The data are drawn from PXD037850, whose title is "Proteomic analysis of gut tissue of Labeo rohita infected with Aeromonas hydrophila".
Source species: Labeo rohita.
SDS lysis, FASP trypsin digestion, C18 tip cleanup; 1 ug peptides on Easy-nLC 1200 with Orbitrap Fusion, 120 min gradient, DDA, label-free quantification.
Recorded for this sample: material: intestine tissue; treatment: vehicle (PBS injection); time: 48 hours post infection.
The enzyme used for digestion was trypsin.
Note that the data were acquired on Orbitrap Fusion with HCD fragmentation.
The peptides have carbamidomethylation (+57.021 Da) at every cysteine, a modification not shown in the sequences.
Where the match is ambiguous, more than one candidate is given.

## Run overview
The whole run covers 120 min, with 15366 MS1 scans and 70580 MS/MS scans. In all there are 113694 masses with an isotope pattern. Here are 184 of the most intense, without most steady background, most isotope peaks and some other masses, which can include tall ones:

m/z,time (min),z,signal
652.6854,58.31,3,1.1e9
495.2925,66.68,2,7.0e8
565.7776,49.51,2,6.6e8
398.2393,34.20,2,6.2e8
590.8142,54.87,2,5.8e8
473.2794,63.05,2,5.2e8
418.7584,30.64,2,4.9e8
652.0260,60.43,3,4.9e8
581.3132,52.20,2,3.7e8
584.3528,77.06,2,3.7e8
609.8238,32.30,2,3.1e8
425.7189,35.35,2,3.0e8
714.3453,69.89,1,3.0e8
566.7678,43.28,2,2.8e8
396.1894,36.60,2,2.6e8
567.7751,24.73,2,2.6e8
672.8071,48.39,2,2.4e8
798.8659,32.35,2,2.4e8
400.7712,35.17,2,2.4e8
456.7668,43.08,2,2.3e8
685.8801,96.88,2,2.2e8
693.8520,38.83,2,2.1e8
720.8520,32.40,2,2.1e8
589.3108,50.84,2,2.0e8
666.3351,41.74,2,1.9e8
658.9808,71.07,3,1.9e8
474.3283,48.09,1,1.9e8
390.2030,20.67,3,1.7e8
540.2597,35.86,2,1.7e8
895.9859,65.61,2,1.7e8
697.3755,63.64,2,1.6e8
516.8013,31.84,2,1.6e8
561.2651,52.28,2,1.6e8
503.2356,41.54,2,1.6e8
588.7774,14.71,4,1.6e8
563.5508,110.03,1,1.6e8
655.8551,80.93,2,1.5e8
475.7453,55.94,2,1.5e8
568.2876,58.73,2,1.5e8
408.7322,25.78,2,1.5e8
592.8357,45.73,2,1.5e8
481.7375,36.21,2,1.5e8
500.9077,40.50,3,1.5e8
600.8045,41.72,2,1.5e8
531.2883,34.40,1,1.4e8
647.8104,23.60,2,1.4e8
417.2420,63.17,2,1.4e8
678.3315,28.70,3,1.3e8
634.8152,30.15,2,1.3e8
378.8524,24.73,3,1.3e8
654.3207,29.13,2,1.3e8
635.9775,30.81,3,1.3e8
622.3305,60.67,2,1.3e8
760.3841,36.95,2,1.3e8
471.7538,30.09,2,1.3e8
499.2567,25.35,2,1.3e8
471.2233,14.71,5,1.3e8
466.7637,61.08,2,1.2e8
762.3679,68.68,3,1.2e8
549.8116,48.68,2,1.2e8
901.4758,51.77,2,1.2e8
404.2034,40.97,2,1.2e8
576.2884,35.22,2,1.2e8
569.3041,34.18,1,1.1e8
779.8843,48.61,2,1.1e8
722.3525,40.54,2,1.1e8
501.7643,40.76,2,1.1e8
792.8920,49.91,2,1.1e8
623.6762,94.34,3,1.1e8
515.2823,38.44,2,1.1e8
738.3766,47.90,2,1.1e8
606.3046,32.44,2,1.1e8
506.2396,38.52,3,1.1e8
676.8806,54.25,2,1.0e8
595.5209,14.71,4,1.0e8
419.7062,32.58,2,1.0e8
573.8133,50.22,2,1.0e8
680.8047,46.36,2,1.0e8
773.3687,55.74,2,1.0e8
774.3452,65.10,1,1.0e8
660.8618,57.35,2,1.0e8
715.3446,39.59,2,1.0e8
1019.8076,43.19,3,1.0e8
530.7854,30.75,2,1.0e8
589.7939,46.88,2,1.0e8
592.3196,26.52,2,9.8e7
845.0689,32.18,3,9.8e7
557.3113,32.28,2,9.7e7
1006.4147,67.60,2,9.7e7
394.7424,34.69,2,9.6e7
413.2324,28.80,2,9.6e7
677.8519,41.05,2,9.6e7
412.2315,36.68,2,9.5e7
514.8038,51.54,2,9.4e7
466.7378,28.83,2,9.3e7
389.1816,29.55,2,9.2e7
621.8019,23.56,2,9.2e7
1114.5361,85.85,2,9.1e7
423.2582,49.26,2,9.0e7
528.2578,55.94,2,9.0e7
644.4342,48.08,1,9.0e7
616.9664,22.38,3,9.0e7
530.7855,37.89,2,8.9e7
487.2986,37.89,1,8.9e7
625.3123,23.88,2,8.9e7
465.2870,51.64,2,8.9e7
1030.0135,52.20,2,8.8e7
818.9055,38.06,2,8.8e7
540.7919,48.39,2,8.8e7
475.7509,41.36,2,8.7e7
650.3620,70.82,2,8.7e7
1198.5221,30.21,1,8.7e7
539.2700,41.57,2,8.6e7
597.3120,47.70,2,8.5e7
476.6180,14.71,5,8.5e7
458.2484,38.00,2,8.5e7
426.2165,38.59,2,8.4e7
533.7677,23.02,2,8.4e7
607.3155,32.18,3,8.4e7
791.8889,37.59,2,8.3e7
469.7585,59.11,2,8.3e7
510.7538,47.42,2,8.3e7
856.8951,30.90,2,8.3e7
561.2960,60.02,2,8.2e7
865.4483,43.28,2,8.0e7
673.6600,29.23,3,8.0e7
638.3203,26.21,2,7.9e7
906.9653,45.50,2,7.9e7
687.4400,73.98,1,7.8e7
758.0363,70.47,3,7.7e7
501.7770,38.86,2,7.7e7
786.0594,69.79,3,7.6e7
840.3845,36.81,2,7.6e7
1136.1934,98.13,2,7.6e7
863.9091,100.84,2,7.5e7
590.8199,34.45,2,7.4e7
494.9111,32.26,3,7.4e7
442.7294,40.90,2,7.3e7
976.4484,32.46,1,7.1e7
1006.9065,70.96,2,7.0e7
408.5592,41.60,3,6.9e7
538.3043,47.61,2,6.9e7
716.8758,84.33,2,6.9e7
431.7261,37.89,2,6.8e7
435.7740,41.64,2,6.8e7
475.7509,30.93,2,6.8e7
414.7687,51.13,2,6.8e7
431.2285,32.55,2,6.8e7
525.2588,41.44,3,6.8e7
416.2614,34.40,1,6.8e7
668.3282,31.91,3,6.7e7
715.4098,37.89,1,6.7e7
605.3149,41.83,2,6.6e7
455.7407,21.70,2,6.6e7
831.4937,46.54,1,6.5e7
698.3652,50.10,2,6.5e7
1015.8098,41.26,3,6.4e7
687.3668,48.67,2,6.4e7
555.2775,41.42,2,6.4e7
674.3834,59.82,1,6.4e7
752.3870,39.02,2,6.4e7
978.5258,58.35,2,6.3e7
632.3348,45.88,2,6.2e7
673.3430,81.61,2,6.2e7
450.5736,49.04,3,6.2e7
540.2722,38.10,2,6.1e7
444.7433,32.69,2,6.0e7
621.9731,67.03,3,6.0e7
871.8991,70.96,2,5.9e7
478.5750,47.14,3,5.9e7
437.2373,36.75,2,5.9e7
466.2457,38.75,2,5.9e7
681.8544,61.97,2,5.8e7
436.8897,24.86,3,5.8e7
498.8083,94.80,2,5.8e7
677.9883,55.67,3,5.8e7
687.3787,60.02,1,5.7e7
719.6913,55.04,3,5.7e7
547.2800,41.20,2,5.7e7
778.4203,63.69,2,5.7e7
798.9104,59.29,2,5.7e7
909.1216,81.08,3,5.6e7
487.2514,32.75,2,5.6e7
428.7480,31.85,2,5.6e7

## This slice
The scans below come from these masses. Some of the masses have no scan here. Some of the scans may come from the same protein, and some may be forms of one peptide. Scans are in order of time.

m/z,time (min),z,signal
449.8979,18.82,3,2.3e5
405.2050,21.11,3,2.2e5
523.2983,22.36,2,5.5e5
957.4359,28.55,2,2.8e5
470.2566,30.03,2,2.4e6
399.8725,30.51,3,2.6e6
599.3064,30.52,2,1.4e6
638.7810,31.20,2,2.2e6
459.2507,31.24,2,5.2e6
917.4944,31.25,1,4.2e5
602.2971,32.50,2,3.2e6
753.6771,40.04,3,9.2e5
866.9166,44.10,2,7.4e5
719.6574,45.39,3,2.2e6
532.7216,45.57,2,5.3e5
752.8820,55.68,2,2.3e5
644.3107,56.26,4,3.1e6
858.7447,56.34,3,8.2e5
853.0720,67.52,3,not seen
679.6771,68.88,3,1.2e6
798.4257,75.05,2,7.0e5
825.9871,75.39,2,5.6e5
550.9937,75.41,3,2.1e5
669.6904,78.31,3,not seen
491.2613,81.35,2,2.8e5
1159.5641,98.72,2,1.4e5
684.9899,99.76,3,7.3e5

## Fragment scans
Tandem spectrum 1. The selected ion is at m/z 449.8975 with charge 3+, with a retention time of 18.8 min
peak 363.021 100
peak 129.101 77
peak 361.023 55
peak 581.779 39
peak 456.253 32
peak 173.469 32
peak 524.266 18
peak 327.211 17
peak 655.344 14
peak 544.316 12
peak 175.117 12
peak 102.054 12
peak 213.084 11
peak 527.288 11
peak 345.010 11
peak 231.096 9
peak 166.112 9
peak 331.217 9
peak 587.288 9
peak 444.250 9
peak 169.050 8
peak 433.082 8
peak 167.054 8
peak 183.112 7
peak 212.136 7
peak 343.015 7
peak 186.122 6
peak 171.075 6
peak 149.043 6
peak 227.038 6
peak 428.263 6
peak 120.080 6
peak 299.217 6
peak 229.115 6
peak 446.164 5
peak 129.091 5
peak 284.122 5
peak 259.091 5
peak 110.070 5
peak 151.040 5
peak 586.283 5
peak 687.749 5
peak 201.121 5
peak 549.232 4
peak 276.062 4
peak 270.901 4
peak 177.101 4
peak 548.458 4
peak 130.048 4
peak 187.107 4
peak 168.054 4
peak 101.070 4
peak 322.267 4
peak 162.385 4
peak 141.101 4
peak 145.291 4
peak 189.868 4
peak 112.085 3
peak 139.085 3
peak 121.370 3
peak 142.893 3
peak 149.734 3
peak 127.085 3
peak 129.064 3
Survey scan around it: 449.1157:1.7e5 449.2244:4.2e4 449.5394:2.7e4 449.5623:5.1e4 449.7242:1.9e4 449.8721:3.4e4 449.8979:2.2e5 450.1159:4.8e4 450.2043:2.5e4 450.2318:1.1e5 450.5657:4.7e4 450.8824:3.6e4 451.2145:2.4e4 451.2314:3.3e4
Marked peaks: 175.117 [y1 +R]; 331.217 [y2 +R]; 166.112 [y2++]; 444.250 [y8++]; 524.266 [y9++ +C]; 581.779 [y10++ +D]; 186.122 [b2 +GK]; 587.288 [b11++]; 284.122 [b3-NH3]; 112.085 [imm R-NH3]
Shortlist: {"GKDCVAIASDRR": 0.90}

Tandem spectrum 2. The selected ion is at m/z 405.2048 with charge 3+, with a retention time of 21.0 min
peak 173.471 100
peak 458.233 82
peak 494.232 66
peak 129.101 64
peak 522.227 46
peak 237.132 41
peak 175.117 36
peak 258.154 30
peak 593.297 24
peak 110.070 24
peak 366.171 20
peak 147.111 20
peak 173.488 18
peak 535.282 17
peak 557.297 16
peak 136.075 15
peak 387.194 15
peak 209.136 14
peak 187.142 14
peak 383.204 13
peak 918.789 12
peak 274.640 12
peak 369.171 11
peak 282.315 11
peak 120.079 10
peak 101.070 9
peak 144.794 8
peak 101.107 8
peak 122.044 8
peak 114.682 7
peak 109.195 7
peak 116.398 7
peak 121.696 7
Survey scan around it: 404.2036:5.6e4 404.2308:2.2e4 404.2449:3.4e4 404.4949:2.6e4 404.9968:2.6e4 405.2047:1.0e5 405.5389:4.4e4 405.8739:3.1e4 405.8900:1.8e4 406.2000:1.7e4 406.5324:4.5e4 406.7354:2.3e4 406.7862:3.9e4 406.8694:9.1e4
Marked peaks: 175.117 [y1 +R]; 522.227 [y4 +AEM[Oxidation]]; 237.132 [b2 +VH]; 366.171 [b3 +E]; 494.232 [b4 +Q]; 593.297 [b5 +V]; 258.154 [y2-CH4SO]; 387.194 [y3-CH4SO]; 458.233 [y4-CH4SO]; 557.297 [y5-CH4SO]; 209.136 [a2]; 101.070 [imm Q]; 110.070 [imm H]
Shortlist: {"VHEQVVAEM[Oxidation]R": 0.99}

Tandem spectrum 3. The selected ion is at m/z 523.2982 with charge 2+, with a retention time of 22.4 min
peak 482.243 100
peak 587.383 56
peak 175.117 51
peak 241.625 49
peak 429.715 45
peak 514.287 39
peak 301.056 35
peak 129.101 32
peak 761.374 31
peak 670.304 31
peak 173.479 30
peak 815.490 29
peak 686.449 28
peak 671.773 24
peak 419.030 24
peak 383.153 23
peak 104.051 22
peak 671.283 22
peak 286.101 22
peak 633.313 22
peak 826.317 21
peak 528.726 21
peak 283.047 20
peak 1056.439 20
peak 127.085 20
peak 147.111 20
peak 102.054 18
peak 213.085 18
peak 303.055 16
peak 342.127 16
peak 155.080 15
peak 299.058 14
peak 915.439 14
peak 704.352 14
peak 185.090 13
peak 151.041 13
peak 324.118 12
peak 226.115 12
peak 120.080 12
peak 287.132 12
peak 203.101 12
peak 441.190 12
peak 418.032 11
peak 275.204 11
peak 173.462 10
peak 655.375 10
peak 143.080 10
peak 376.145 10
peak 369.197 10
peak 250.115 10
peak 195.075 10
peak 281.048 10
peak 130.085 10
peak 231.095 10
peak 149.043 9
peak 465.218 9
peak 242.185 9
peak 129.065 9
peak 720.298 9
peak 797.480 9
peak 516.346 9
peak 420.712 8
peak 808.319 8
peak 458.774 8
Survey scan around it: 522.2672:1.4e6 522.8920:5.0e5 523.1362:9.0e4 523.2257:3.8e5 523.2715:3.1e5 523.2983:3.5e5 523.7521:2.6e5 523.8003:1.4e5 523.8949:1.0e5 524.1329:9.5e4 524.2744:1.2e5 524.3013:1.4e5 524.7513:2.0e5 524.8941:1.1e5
Marked peaks: 147.111 [y1 +K]; 275.204 [y2 +K]; 516.346 [y4 +QL]; 587.383 [y5 +A]; 686.449 [y6 +V]; 815.490 [y7 +E]; 458.774 [y8++ +T]; 231.095 [b2 +ET]; 129.101 [y1-H2O]; 130.085 [y1-NH3]; 797.480 [y7-H2O]; 213.085 [b2-H2O]; 342.127 [b3-H2O]; 441.190 [b4-H2O]; 102.054 [a1]; 203.101 [a2]; 514.287 [precursor-H2O++]
Shortlist: {"ETEVAQLKK": 0.99}

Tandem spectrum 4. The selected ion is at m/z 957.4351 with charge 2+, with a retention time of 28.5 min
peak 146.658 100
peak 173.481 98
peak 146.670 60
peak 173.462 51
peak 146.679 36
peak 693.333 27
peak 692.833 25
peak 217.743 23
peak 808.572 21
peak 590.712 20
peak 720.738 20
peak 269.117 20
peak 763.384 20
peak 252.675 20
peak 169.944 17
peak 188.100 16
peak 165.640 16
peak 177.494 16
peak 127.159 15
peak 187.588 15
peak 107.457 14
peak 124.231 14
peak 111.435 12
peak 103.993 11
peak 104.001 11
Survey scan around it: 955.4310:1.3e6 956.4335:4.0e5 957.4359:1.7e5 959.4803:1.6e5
Marked peaks: -
Shortlist: unknown

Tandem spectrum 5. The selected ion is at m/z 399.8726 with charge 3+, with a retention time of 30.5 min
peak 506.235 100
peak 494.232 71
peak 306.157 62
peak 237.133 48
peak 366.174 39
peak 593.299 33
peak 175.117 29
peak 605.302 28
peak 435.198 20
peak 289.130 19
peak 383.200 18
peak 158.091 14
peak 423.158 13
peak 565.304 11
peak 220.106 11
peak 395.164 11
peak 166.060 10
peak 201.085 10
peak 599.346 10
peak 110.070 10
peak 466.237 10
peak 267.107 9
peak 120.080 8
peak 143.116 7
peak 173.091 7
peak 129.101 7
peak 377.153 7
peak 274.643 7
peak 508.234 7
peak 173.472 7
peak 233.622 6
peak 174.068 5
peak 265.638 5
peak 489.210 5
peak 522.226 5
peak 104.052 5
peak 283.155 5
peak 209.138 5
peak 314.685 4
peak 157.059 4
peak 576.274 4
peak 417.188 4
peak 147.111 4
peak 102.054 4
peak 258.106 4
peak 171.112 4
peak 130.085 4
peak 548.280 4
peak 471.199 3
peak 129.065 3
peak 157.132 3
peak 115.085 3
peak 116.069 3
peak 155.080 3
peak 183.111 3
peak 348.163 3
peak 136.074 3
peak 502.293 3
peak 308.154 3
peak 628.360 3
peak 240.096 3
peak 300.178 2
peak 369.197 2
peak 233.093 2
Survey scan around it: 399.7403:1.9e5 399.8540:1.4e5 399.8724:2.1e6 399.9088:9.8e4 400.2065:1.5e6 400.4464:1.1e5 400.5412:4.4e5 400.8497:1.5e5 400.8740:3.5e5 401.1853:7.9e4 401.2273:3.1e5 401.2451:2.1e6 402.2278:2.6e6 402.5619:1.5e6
Compared with scan 2, the neutral mass is about 16.00 Da lighter. Shared peaks include scan 2's b2, b3, b4, b5 and y1. Moved by the same mass: that scan's y4 to 506.235.
Marked peaks: 175.117 [y1 +R]; 306.157 [y2 +M]; 435.198 [y3 +E]; 506.235 [y4 +A]; 605.302 [y5 +V]; 237.133 [b2 +VH]; 366.174 [b3 +E]; 494.232 [b4 +Q]; 593.299 [b5 +V]; 158.091 [y1-NH3]; 289.130 [y2-NH3]; 417.188 [y3-H2O]; 489.210 [y4-NH3]; 348.163 [b3-H2O]; 576.274 [b5-NH3]; 209.138 [a2]; 466.237 [a4]; 565.304 [a5]; 143.116 [internal VA-CO]; 171.112 [internal VA]; 173.091 [internal AE-CO]; 201.085 [internal AE]; 240.096 [internal EQ-H2O]; 258.106 [internal EQ]; 267.107 [internal HE]; 377.153 [internal HEQ-H2O]; 395.164 [internal HEQ]; 102.054 [imm E]; 104.052 [imm M]; 110.070 [imm H]
Shortlist: {"VHEQVVAEMR": 0.99}

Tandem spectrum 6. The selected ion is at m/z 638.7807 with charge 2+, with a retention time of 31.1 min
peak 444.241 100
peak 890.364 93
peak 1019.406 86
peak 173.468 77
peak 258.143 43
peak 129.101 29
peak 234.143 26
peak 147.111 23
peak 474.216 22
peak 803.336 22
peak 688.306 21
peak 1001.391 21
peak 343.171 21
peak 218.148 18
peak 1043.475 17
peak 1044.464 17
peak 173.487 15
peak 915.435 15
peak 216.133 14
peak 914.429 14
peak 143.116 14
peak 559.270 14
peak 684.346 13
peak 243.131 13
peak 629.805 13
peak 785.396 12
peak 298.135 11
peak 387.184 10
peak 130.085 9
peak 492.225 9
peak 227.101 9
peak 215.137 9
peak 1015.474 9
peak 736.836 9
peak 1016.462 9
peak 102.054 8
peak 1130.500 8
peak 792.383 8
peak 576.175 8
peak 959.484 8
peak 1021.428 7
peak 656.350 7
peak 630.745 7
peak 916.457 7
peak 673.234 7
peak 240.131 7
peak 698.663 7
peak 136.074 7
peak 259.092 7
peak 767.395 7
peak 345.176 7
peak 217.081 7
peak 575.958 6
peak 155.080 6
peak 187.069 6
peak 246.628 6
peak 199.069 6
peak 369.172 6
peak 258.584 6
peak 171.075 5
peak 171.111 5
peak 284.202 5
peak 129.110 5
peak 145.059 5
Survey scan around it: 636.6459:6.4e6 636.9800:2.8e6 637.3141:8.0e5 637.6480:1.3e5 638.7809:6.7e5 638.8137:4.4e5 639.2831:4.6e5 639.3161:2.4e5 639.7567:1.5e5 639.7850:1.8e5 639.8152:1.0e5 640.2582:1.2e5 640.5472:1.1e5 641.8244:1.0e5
Marked peaks: 147.111 [y1 +K]; 218.148 [y2 +A]; 444.241 [y4 +PE]; 559.270 [y5 +D]; 688.306 [y6 +E]; 803.336 [y7 +D]; 890.364 [y8 +S]; 1019.406 [y9 +E]; 145.059 [b2 +SG]; 258.143 [b3 +I]; 387.184 [b4 +E]; 474.216 [b5 +S]; 129.101 [y1-H2O]; 130.085 [y1-NH3]; 1001.391 [y9-H2O]; 240.131 [b3-H2O]; 369.172 [b4-H2O]; 143.116 [internal GI-CO]; 171.111 [internal GI]; 199.069 [internal ES-H2O]; 215.137 [internal IE-CO]; 217.081 [internal ES]; 227.101 [internal PE]; 243.131 [internal IE]; 298.135 [internal PEA]; 102.054 [imm E]
Shortlist: {"SGIESDEDPEAK": 0.99}
Probable co-eluting peptide: RADMPLTEESK/2 at m/z 638.81, with 234.143 [y2]; 343.171 [b3]; 492.225 [y4]; 684.346 [b6]; 785.396 [b7]; 914.429 [b8]; 1043.475 [b9]; 1130.500 [b10]

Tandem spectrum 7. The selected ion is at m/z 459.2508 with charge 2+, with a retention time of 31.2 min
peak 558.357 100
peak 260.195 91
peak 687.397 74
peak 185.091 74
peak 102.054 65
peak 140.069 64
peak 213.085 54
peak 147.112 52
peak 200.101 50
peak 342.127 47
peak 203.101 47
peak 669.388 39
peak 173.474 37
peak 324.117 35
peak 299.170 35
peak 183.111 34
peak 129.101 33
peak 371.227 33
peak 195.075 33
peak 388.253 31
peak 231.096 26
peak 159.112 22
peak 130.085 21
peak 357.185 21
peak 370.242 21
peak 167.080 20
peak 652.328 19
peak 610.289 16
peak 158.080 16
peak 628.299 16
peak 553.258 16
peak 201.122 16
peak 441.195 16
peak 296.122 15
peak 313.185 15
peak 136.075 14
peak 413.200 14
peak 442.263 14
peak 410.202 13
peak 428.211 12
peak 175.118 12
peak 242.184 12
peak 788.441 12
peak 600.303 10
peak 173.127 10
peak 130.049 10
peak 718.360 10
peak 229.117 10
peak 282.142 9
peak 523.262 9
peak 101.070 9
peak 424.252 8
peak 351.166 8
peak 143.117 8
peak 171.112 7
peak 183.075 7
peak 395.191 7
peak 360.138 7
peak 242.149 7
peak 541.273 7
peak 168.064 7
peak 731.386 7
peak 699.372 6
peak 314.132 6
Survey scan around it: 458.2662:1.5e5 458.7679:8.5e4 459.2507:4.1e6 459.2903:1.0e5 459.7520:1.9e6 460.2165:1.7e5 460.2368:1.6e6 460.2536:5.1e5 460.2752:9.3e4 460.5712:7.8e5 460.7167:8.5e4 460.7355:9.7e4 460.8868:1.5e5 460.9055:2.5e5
Against scan 3, the neutral mass is about 128.09 Da lighter. The peaks in common include scan 3's b2 and y1. Shifted by that mass: scan 3's y4 to 388.253 (y3 here), y6 to 558.357 (y5 here), y7 to 687.397 (y6 here).
Marked peaks: 147.112 [y1 +K]; 260.195 [y2 +L]; 388.253 [y3 +Q]; 558.357 [y5 +VA]; 687.397 [y6 +E]; 788.441 [y7 +T]; 231.096 [b2 +ET]; 360.138 [b3 +E]; 129.101 [y1-H2O]; 130.085 [y1-NH3]; 242.184 [y2-H2O]; 370.242 [y3-H2O]; 371.227 [y3-NH3]; 442.263 [y4-NH3]; 669.388 [y6-H2O]; 213.085 [b2-H2O]; 342.127 [b3-H2O]; 441.195 [b4-H2O]; 102.054 [a1]; 203.101 [a2]; 143.117 [internal VA-CO]; 171.112 [internal VA]; 200.101 [internal AQ]; 201.122 [internal EV-CO]; 229.117 [internal EV]; 242.149 [internal QL]; 299.170 [internal VAQ]; 313.185 [internal AQL]; 428.211 [internal EVAQ]; 101.070 [imm Q]
Shortlist: {"ETEVAQLK": 0.99}
Probable co-eluting peptide: RAEPSSVVDYQK/3 at m/z 460.24, with 357.185 [b3]; 553.258 [y4]; 628.299 [b6]; 652.328 [y5]

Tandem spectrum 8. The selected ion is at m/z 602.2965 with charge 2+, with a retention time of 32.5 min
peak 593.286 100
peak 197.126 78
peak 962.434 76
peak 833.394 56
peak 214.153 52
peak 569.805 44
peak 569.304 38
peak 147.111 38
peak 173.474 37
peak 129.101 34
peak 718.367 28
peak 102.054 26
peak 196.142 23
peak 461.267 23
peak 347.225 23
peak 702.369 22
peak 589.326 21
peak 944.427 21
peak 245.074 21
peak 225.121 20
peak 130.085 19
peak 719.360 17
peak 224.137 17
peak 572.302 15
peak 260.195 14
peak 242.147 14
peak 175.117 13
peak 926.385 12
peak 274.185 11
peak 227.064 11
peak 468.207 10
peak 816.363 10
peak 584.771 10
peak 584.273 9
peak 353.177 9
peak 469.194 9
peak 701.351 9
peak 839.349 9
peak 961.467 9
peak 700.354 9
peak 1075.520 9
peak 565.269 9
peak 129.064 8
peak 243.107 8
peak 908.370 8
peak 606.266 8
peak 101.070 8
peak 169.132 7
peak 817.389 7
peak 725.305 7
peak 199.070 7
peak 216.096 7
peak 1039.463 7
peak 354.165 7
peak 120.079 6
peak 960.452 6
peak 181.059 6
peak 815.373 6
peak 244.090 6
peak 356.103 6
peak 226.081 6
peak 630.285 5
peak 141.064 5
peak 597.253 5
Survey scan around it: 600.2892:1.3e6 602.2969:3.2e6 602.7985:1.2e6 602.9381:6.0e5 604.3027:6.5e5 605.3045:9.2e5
Marked peaks: 147.111 [y1 +K]; 260.195 [y2 +L]; 347.225 [y3 +S]; 461.267 [y4 +N]; 589.326 [y5 +Q]; 718.367 [y6 +E]; 833.394 [y7 +D]; 962.434 [y8 +E]; 1075.520 [y9 +L]; 242.147 [b2 +QL]; 129.101 [y1-H2O]; 130.085 [y1-NH3]; 572.302 [y5-NH3]; 700.354 [y6-H2O]; 815.373 [y7-H2O]; 816.363 [y7-NH3]; 944.427 [y8-H2O]; 224.137 [b2-H2O]; 225.121 [b2-NH3]; 353.177 [b3-H2O]; 354.165 [b3-NH3]; 468.207 [b4-H2O]; 469.194 [b4-NH3]; 597.253 [b5-H2O]; 725.305 [b6-H2O]; 839.349 [b7-H2O]; 926.385 [b8-H2O]; 1039.463 [b9-H2O]; 101.070 [a1]; 214.153 [a2]; 593.286 [precursor-H2O++]; 227.064 [internal ED-H2O]; 243.107 [internal QN]; 245.074 [internal ED]; 102.054 [imm E]
Shortlist: {"QLEDEQNSLK": 0.99}

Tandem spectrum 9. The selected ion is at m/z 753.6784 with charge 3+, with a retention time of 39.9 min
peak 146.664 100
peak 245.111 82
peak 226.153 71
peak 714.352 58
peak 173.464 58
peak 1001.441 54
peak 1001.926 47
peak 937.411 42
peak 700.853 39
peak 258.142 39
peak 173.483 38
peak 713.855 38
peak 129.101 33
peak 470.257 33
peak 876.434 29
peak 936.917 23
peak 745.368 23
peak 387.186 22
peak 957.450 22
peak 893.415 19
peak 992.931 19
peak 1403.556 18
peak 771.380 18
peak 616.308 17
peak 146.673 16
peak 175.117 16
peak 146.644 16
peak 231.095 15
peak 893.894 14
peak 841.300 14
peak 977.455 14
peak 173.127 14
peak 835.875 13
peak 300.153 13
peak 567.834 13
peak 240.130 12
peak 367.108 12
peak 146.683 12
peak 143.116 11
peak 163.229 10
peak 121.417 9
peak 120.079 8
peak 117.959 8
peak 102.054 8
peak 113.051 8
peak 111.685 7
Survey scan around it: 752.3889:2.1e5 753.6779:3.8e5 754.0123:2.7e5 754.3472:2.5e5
Marked peaks: 245.111 [y2 +PE]; 470.257 [y4 +PK]; 300.153 [y5++ +E]; 771.380 [y7 +TA]; 713.855 [y13++]; 835.875 [y15++ +ED]; 893.415 [y16++ +D]; 936.917 [y17++ +S]; 1001.441 [y18++ +E]; 258.142 [b3 +SGI]; 387.186 [b4 +E]; 992.931 [y18-NH3++]; 240.130 [b3-H2O]; 102.054 [imm E]; 714.352 [y13++ isotope]; 937.411 [y17++ isotope]
Shortlist: {"SGIESDEDPEAKTETAEPKPE": 0.90}

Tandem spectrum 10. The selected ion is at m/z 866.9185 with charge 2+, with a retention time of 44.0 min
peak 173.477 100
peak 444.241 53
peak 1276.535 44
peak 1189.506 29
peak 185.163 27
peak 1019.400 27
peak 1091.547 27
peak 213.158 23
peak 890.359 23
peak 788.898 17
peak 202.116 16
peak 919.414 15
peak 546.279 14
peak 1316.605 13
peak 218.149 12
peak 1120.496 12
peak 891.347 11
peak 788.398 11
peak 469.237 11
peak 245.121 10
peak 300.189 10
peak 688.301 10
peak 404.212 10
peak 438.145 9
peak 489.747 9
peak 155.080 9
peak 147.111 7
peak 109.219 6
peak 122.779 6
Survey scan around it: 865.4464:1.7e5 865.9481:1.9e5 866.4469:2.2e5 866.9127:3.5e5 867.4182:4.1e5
Marked peaks: 147.111 [y1 +K]; 218.149 [y2 +A]; 444.241 [y4 +PE]; 688.301 [y6 +ED]; 890.359 [y8 +SD]; 1019.400 [y9 +E]; 1189.506 [y11 +GI]; 1276.535 [y12 +S]; 213.158 [b2 +IV]; 300.189 [b3 +S]; 185.163 [a2]
Shortlist: {"IVSRSGIESDEDPEAK selected as M+1": 0.90}

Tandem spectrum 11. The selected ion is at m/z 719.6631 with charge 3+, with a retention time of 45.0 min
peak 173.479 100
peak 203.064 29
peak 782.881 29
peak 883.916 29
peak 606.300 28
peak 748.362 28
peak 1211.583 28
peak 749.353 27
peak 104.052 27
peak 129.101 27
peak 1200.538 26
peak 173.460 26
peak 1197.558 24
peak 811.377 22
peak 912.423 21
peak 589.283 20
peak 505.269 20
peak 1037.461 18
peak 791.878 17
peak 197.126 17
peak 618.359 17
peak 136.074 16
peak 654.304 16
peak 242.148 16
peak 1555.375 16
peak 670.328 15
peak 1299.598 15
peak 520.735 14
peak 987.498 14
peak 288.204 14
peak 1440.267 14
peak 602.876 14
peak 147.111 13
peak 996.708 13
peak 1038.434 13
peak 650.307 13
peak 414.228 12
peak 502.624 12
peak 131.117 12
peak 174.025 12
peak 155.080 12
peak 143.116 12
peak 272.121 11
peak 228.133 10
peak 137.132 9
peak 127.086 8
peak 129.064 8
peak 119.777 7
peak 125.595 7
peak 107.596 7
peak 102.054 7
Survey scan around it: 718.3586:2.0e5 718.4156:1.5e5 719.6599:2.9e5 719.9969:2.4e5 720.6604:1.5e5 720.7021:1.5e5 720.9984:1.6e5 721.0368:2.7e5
Marked peaks: 147.111 [y1 +K]; 1037.461 [y10]; 1200.538 [y11 +Y]; 1299.598 [y12 +V]; 650.307 [y12++]; 748.362 [y14++ +PV]; 791.878 [y15++ +S]; 883.916 [y17++ +PS]; 912.423 [y18++ +G]; 203.064 [b2 +SD]; 129.101 [y1-H2O]; 782.881 [y15-H2O++]; 272.121 [internal PSS]; 104.052 [imm M]; 136.074 [imm Y]
Shortlist: {"SDMGPSSPVVYDTGDKDSTAK": 0.90}

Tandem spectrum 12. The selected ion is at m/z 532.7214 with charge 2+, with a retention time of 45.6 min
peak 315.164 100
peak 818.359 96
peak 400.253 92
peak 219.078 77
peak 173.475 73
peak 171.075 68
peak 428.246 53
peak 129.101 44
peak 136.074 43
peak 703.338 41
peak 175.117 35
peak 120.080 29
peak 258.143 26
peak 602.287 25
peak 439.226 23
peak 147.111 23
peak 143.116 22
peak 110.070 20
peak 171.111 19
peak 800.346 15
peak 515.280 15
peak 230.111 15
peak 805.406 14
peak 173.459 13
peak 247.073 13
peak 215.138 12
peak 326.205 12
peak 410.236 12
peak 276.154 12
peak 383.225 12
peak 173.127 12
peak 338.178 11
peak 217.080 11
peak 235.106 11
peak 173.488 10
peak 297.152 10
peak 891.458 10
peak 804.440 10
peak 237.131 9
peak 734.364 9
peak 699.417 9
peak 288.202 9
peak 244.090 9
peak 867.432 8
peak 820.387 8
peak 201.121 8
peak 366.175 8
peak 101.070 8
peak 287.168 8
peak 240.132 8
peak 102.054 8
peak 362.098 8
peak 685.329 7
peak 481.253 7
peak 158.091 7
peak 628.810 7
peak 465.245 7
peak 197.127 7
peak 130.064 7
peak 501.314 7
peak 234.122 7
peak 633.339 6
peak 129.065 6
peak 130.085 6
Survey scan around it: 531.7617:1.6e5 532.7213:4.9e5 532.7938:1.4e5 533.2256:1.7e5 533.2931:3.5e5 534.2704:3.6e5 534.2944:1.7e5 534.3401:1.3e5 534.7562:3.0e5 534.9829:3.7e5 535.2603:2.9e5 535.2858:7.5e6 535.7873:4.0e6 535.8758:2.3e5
Marked peaks: 175.117 [y1 +R]; 338.178 [y2 +Y]; 439.226 [y3 +T]; 602.287 [y4 +Y]; 703.338 [y5 +T]; 818.359 [y6 +D]; 247.073 [b2 +DM]; 362.098 [b3 +D]; 158.091 [y1-NH3]; 685.329 [y5-H2O]; 800.346 [y6-H2O]; 219.078 [a2]; 136.074 [imm Y]
Shortlist: {"DMDTYTYR": 0.99}

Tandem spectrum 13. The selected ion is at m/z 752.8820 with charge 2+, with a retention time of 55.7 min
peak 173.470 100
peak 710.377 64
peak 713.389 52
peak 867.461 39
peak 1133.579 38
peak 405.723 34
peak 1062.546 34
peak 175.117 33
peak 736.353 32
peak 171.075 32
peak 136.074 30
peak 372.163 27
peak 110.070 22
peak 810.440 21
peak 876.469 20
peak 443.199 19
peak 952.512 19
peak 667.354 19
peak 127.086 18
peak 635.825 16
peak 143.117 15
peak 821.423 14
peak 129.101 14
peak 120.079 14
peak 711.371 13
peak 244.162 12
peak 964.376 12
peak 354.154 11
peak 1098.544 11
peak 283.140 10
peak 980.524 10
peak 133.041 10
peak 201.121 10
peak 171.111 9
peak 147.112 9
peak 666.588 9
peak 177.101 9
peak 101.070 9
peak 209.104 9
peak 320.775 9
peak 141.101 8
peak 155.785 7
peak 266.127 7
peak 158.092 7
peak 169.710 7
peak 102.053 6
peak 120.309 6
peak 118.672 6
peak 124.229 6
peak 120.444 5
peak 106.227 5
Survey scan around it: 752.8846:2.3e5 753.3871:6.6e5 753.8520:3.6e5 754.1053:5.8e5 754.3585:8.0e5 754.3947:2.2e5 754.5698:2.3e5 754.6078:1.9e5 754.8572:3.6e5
Marked peaks: 175.117 [y1 +R]; 876.469 [y8]; 1062.546 [y9 +W]; 1133.579 [y10 +A]; 635.825 [y11++ +H]; 372.163 [b3 +AYH]; 443.199 [b4 +A]; 158.092 [y1-NH3]; 354.154 [b3-H2O]; 102.053 [imm E]; 110.070 [imm H]; 136.074 [imm Y]
Shortlist: {"AYHAWSETSILAR": 0.90}

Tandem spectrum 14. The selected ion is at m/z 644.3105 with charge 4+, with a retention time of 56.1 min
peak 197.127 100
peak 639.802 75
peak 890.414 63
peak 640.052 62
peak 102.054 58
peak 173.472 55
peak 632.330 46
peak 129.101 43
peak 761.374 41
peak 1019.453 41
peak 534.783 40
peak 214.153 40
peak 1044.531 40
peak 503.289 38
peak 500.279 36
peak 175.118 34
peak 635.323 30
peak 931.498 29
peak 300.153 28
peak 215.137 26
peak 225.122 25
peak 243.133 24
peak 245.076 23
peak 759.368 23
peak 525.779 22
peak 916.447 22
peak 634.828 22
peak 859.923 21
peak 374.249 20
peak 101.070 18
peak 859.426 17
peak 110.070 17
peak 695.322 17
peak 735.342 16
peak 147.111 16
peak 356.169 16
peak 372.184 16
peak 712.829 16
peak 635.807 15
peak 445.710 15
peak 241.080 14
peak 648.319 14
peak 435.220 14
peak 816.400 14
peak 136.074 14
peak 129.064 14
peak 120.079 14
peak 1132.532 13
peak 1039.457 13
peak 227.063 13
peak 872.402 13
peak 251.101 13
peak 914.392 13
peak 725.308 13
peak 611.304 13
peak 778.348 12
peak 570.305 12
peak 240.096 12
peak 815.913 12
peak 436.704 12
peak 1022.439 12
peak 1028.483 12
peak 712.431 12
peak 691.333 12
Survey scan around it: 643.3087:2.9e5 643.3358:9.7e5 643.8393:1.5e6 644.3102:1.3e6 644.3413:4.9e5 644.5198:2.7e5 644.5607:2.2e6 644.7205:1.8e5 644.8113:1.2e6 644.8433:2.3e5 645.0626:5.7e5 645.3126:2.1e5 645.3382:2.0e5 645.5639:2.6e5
Marked peaks: 175.118 [y1 +R]; 374.249 [y3 +AK]; 503.289 [y4 +E]; 632.330 [y5 +E]; 761.374 [y6 +E]; 890.414 [y7 +E]; 445.710 [y7++]; 1019.453 [y8 +E]; 1132.532 [y9 +L]; 695.322 [y11++ +EQ]; 759.368 [y12++ +K]; 815.913 [y13++ +L]; 859.426 [y14++ +S]; 916.447 [y15++ +N]; 611.304 [y15+++]; 735.342 [y18+++ +DEQ]; 372.184 [y6-H2O++]; 872.402 [y7-H2O]; 436.704 [y7-H2O++]; 225.122 [b2-NH3]; 725.308 [b6-H2O]; 1039.457 [b9-H2O]; 712.829 [b12-H2O++]; 101.070 [a1]; 214.153 [a2]; 639.802 [precursor-H2O++++]; 640.052 [precursor-NH3++++]; 215.137 [internal LE-CO]; 227.063 [internal ED-H2O]; 243.133 [internal LE]; 245.076 [internal ED]; 102.054 [imm E]; 859.923 [y14++ isotope]
Shortlist: {"QLEDEQNSLKEQLEEEEEAKR": 0.99}

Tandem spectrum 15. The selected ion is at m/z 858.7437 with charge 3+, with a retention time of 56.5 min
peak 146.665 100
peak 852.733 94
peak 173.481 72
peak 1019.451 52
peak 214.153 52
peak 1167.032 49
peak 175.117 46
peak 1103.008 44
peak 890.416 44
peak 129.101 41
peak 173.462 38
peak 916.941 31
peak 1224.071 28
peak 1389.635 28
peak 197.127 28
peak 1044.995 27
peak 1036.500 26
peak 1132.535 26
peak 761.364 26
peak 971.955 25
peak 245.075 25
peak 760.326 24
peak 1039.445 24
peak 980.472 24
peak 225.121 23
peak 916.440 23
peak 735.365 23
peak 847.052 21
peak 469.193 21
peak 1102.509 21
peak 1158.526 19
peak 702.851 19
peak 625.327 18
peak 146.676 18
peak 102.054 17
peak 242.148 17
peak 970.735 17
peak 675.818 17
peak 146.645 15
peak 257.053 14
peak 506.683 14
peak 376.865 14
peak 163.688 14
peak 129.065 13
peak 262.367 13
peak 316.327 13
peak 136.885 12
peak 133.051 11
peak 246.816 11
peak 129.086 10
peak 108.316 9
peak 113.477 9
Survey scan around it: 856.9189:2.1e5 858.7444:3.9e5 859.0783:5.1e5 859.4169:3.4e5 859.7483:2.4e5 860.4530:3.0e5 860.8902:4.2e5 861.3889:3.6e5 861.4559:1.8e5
Same neutral mass as scan 14, in a different charge state and at about the same time. Shared peaks include scan 14's y1, y6, y7, y8, y9 and y15++.
Marked peaks: 175.117 [y1 +R]; 761.364 [y6]; 890.416 [y7 +E]; 1019.451 [y8 +E]; 1132.535 [y9 +L]; 1389.635 [y11 +EQ]; 916.440 [y15++]; 980.472 [y16++ +Q]; 1044.995 [y17++ +E]; 1102.509 [y18++ +D]; 1167.032 [y19++ +E]; 242.148 [b2 +QL]; 1158.526 [y19-NH3++]; 225.121 [b2-NH3]; 469.193 [b4-NH3]; 1039.445 [b9-H2O]; 214.153 [a2]; 852.733 [precursor-H2O+++]; 245.075 [internal ED]; 102.054 [imm E]; 916.941 [y15++ isotope]; 1103.008 [y18++ isotope]
Shortlist: {"QLEDEQNSLKEQLEEEEEAKR": 0.99}

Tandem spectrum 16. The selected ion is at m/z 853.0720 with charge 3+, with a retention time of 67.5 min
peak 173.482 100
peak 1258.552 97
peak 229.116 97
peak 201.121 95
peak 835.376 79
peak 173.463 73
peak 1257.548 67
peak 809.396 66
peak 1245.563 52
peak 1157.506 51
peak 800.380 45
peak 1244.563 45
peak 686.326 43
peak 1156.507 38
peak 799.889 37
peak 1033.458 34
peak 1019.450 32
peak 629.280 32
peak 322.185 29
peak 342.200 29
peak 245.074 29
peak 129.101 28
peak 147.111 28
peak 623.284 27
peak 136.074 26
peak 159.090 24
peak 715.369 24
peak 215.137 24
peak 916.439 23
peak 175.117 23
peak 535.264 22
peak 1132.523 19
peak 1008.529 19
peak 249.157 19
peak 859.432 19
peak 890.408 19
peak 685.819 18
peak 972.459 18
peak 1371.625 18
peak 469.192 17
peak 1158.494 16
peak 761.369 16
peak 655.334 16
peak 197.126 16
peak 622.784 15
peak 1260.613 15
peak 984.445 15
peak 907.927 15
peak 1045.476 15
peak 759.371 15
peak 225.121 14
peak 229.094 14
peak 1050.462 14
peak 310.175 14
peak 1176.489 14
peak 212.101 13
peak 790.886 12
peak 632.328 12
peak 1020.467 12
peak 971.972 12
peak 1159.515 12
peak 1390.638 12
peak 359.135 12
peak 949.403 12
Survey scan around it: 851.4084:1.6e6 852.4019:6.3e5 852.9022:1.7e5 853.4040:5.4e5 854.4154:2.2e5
Against scan 15, the neutral mass is about 17.02 Da lighter. Recurring here: scan 15's y1, y6, y7, y8, y9 and y15++.
Marked peaks: 175.117 [y1 +R]; 632.328 [y5]; 761.369 [y6 +E]; 890.408 [y7 +E]; 1019.450 [y8 +E]; 1132.523 [y9 +L]; 1260.613 [y10 +Q]; 759.371 [y12++ +KE]; 859.432 [y14++ +SL]; 916.439 [y15++ +N]; 225.121 [b2 +[Gln->pyro-Glu]-QL]; 469.192 [b4 +ED]; 1371.625 [y11-H2O]; 686.326 [y11-H2O++]; 907.927 [y15-NH3++]; 971.972 [y16-NH3++]; 1158.494 [y19-NH3++]; 197.126 [a2]
Shortlist: {"[Gln->pyro-Glu]-QLEDEQNSLKEQLEEEEEAKR": 0.99}

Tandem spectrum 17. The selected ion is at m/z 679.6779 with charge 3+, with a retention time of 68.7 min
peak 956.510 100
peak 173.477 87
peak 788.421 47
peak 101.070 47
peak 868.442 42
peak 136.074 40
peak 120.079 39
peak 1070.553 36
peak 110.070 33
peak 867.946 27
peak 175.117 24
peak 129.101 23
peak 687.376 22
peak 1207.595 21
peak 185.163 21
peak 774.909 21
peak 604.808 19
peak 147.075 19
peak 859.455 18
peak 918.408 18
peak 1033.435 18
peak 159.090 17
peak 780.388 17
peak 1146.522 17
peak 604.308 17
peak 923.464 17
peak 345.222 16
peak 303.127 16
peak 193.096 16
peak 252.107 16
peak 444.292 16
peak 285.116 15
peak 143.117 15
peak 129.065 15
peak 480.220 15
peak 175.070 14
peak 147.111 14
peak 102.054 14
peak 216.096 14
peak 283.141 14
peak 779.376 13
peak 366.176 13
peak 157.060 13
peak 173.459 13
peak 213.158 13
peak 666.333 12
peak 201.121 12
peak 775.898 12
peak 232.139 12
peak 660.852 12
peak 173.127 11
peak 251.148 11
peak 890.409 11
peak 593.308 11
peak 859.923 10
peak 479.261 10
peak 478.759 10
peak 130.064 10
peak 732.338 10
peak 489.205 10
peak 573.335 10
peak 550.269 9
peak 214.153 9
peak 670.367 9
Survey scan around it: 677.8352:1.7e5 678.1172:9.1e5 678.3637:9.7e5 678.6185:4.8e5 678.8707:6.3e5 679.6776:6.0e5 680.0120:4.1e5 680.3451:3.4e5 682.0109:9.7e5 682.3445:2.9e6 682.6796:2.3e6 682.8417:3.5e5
Marked peaks: 175.117 [y1 +R]; 232.139 [y2 +G]; 345.222 [y3 +I]; 444.292 [y4 +V]; 573.335 [y5 +E]; 687.376 [y6 +N]; 788.421 [y7 +T]; 859.455 [y8 +A]; 956.510 [y9 +P]; 478.759 [y9++]; 1070.553 [y10 +N]; 1207.595 [y11 +H]; 604.308 [y11++]; 660.852 [y12++ +I]; 774.909 [y14++ +LD]; 867.946 [y15++ +W]; 175.070 [b2 +SS]; 303.127 [b3 +Q]; 489.205 [b4 +W]; 923.464 [y16-NH3++]; 157.060 [b2-H2O]; 285.116 [b3-H2O]; 147.075 [a2]; 185.163 [internal VI-CO]; 213.158 [internal VI]; 216.096 [internal SQ]; 251.148 [internal IH]; 252.107 [internal HN]; 283.141 [internal NPA]; 366.176 [internal DIH]; 479.261 [internal LDIH]; 480.220 [internal DIHN]; 101.070 [imm Q]; 102.054 [imm E]; 110.070 [imm H]; 159.090 [imm W]; 604.808 [y11++ isotope]; 868.442 [y15++ isotope]
Shortlist: {"SSQWLDIHNPATNEVIGR": 0.99}

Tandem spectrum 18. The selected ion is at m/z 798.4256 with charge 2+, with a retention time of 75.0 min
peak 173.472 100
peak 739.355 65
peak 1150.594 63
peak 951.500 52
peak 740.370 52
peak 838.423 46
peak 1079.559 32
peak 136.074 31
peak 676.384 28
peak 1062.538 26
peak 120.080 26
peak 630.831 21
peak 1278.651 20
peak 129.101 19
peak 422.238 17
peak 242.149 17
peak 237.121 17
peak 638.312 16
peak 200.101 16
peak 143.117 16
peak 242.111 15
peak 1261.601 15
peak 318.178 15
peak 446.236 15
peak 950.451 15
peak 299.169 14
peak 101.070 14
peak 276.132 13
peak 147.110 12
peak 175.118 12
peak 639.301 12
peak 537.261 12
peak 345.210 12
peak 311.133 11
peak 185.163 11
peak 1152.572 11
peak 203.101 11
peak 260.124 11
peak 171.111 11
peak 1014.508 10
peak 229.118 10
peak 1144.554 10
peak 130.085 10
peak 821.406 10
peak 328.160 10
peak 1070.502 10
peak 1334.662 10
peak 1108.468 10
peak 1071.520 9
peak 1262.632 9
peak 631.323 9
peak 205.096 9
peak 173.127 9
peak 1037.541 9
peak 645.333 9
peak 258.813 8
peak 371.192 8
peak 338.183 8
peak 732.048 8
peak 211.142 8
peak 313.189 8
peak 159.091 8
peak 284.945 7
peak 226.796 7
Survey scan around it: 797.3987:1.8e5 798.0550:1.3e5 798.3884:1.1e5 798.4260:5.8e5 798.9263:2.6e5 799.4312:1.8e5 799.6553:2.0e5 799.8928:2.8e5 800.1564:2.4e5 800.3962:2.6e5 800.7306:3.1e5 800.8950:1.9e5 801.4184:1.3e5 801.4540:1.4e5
Marked peaks: 147.110 [y1 +K]; 422.238 [y3 +FQ]; 537.261 [y4 +D]; 638.312 [y5 +T]; 739.355 [y6 +T]; 838.423 [y7 +V]; 951.500 [y8 +L]; 1079.559 [y9 +Q]; 1150.594 [y10 +A]; 1278.651 [y11 +Q]; 205.096 [b2 +FG]; 318.178 [b3 +I]; 446.236 [b4 +Q]; 645.333 [b6 +AQ]; 129.101 [y1-H2O]; 130.085 [y1-NH3]; 821.406 [y7-NH3]; 1062.538 [y9-NH3]; 630.831 [y11-H2O++]; 631.323 [y11-NH3++]; 143.117 [internal GI-CO]; 171.111 [internal GI]; 200.101 [internal QA]; 203.101 [internal TT]; 242.149 [internal IQ]; 276.132 [internal FQ]; 299.169 [internal GIQ]; 328.160 [internal QAQ]; 101.070 [imm Q]; 120.080 [imm F]
Shortlist: {"FGIQAQLVTTDFQK": 0.99}

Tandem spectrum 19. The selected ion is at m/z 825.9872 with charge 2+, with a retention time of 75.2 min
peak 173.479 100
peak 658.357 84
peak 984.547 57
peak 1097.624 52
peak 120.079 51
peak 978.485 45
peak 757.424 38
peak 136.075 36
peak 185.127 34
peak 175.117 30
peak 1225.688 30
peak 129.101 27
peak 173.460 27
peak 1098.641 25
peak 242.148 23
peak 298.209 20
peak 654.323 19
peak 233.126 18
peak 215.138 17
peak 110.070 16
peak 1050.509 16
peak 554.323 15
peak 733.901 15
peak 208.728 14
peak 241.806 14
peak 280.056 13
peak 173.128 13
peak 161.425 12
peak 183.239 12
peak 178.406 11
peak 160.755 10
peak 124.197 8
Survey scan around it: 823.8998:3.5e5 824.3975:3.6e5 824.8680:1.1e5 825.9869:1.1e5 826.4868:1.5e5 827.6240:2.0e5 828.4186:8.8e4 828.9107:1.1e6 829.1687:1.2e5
Marked peaks: 175.117 [y1 +R]; 658.357 [y6]; 757.424 [y7 +V]; 984.547 [y9 +NL]; 1097.624 [y10 +I]; 1225.688 [y11 +Q]; 185.127 [b2 +AL]; 298.209 [b3 +L]; 554.323 [b5 +QQ]
Shortlist: {"ALLQQINLVGGQQIR": 0.99}

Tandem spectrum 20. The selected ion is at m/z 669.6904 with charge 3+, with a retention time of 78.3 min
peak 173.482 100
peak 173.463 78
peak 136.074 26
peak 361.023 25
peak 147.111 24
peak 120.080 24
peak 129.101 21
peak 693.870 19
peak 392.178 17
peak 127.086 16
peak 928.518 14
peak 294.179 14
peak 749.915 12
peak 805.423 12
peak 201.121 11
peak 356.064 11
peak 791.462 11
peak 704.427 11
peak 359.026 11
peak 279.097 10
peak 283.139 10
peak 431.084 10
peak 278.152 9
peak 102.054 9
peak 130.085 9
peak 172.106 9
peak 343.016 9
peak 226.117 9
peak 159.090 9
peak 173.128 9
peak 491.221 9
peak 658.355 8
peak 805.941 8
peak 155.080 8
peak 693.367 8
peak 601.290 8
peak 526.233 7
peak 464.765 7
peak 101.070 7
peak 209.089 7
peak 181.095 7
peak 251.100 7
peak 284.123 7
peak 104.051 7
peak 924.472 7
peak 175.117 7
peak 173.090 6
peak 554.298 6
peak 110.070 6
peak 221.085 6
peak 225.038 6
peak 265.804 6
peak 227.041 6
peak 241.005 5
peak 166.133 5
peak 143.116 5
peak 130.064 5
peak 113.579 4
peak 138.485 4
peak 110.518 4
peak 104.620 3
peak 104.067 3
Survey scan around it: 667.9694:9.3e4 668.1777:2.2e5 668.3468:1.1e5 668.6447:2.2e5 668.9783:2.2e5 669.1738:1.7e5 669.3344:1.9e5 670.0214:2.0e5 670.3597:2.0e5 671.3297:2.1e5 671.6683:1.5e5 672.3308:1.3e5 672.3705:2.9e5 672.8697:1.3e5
Marked peaks: 147.111 [y1 +K]; 294.179 [y2 +F]; 704.427 [y6]; 791.462 [y7 +S]; 928.518 [y8 +H]; 464.765 [y8++]; 749.915 [y14++]; 284.123 [b3 +EPG]; 129.101 [y1-H2O]; 130.085 [y1-NH3]; 805.423 [y15-NH3++]; 209.089 [b2-H2O]; 491.221 [b5-H2O]; 102.054 [a1]; 283.139 [internal GPQ]; 101.070 [imm Q]; 110.070 [imm H]; 120.080 [imm F]
Shortlist: {"EPGPQLATADVHSPLSLFK": 0.90}

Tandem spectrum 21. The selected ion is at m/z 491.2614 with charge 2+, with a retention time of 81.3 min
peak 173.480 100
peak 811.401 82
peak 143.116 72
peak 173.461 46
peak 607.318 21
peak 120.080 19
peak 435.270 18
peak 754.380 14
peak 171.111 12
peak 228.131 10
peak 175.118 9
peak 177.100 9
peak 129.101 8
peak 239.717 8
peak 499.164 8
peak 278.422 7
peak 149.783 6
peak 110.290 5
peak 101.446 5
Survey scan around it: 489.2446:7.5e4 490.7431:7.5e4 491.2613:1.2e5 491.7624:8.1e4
Marked peaks: 175.118 [y1 +R]; 435.270 [y3 +IF]; 607.318 [y5 +GD]; 754.380 [y6 +F]; 811.401 [y7 +G]; 171.111 [b2 +GI]; 228.131 [b3 +G]; 143.116 [a2]; 120.080 [imm F]
Shortlist: {"GIGFGDIFR": 0.99}

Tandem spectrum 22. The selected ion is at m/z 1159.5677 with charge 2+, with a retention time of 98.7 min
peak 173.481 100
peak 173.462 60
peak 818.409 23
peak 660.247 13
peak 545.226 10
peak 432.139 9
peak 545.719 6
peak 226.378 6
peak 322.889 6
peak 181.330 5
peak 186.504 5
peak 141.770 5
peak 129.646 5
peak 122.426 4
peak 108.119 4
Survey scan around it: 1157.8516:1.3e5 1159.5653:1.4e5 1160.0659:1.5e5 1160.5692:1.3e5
Marked peaks: 818.409 [y8]; 432.139 [b3 +[Acetyl]-MEE]; 545.226 [b4 +L]; 660.247 [b5 +D]
Shortlist: {"[Acetyl]-MEELDVEPSTTLIPGAGFNQK": 0.60, "other": 0.40}

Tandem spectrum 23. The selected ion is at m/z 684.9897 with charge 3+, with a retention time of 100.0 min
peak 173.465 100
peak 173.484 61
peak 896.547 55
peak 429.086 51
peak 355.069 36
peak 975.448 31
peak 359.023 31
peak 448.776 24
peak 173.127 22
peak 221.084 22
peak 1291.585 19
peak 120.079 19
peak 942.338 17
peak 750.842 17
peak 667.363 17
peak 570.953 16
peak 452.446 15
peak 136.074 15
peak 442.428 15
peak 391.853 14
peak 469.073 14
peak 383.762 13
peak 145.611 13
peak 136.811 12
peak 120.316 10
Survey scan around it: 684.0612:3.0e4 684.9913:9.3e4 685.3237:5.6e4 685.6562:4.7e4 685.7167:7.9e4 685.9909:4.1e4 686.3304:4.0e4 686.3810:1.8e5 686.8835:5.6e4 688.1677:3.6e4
Marked peaks: -
Shortlist: no confident match

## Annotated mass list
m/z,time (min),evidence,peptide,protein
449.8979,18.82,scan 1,GKDCVAIASDRR,Proteasome subunit beta (A0A498MYG1)
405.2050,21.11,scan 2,VHEQVVAEM[Oxidation]R,Myosin-9 (A0A498MEV5)
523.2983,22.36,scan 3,ETEVAQLKK,Myosin-9 (A0A498MEV5)
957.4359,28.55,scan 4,no label,-
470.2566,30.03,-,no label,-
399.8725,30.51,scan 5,VHEQVVAEMR,Myosin-9 (A0A498MEV5)
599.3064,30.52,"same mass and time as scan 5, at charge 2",VHEQVVAEMR,Myosin-9 (A0A498MEV5)
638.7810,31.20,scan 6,SGIESDEDPEAK,Myosin-9 (A0A498MEV5)
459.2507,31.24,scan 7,ETEVAQLK,Myosin-9 (A0A498MEV5)
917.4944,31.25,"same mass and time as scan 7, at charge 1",ETEVAQLK,Myosin-9 (A0A498MEV5)
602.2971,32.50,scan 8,QLEDEQNSLK,Myosin-9 (A0A498MEV5)
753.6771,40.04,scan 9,SGIESDEDPEAKTETAEPKPE,Myosin-9 (A0A498MEV5)
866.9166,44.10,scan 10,IVSRSGIESDEDPEAK selected as M+1,Myosin-9 (A0A498MEV5)
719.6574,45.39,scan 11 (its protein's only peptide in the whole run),SDMGPSSPVVYDTGDKDSTAK,Intelectin 2 (A0A498MZR8) (rests on one peptide)
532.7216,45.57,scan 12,DMDTYTYR,"Methylmalonate-semialdehyde/malonate-semialdehyde dehydrogenase [acylating], mitochondrial (A0A498M1U7)"
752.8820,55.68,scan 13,AYHAWSETSILAR,"Methylmalonate-semialdehyde/malonate-semialdehyde dehydrogenase [acylating], mitochondrial (A0A498M1U7)"
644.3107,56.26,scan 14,QLEDEQNSLKEQLEEEEEAKR,Myosin-9 (A0A498MEV5)
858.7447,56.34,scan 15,QLEDEQNSLKEQLEEEEEAKR,Myosin-9 (A0A498MEV5)
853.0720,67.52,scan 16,[Gln->pyro-Glu]-QLEDEQNSLKEQLEEEEEAKR,Myosin-9 (A0A498MEV5)
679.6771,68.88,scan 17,SSQWLDIHNPATNEVIGR,"Methylmalonate-semialdehyde/malonate-semialdehyde dehydrogenase [acylating], mitochondrial (A0A498M1U7)"
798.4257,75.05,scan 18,FGIQAQLVTTDFQK,Proteasome subunit beta (A0A498MYG1)
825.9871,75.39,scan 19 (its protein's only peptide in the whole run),ALLQQINLVGGQQIR,Metalloendopeptidase (A0ABQ8LIJ5) (rests on one peptide)
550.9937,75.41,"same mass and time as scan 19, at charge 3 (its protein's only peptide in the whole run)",ALLQQINLVGGQQIR,Metalloendopeptidase (A0ABQ8LIJ5) (rests on one peptide)
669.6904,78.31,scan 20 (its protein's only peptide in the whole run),EPGPQLATADVHSPLSLFK,PiggyBac transposable element-derived protein 4 (A0ABQ8LBI9) (rests on one peptide)
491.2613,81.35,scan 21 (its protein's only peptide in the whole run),GIGFGDIFR,Opsin-5 (A0A498MC69) (rests on one peptide)
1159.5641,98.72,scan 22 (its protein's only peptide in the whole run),[Acetyl]-MEELDVEPSTTLIPGAGFNQK (uncertain),"Nuclear pore complex protein Nup85 (A0ABQ8MVW5), if the peptide is right (rests on one peptide)"
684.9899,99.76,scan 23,no label,-

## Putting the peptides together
- Scans 1 and 18: 2 peptides of Proteasome subunit beta (ROHU_021846, A0A498MYG1). These scans cover residues 13-38 of its 202 residues.
- Scans 2, 3, 5, 6, 7, 8, 9, 10, 14, 15 and 16: 8 peptides of Myosin-9 (ROHU_007239, A0A498MEV5). These scans cover residues 690-698, 706-715, 836-856 and 1436-1460 of its 1460 residues.
- Scans 12, 13 and 17: 3 peptides of Methylmalonate-semialdehyde/malonate-semialdehyde dehydrogenase [acylating], mitochondrial (ROHU_030053, A0A498M1U7). These scans cover residues 44-61, 80-92 and 157-164 of its 549 residues.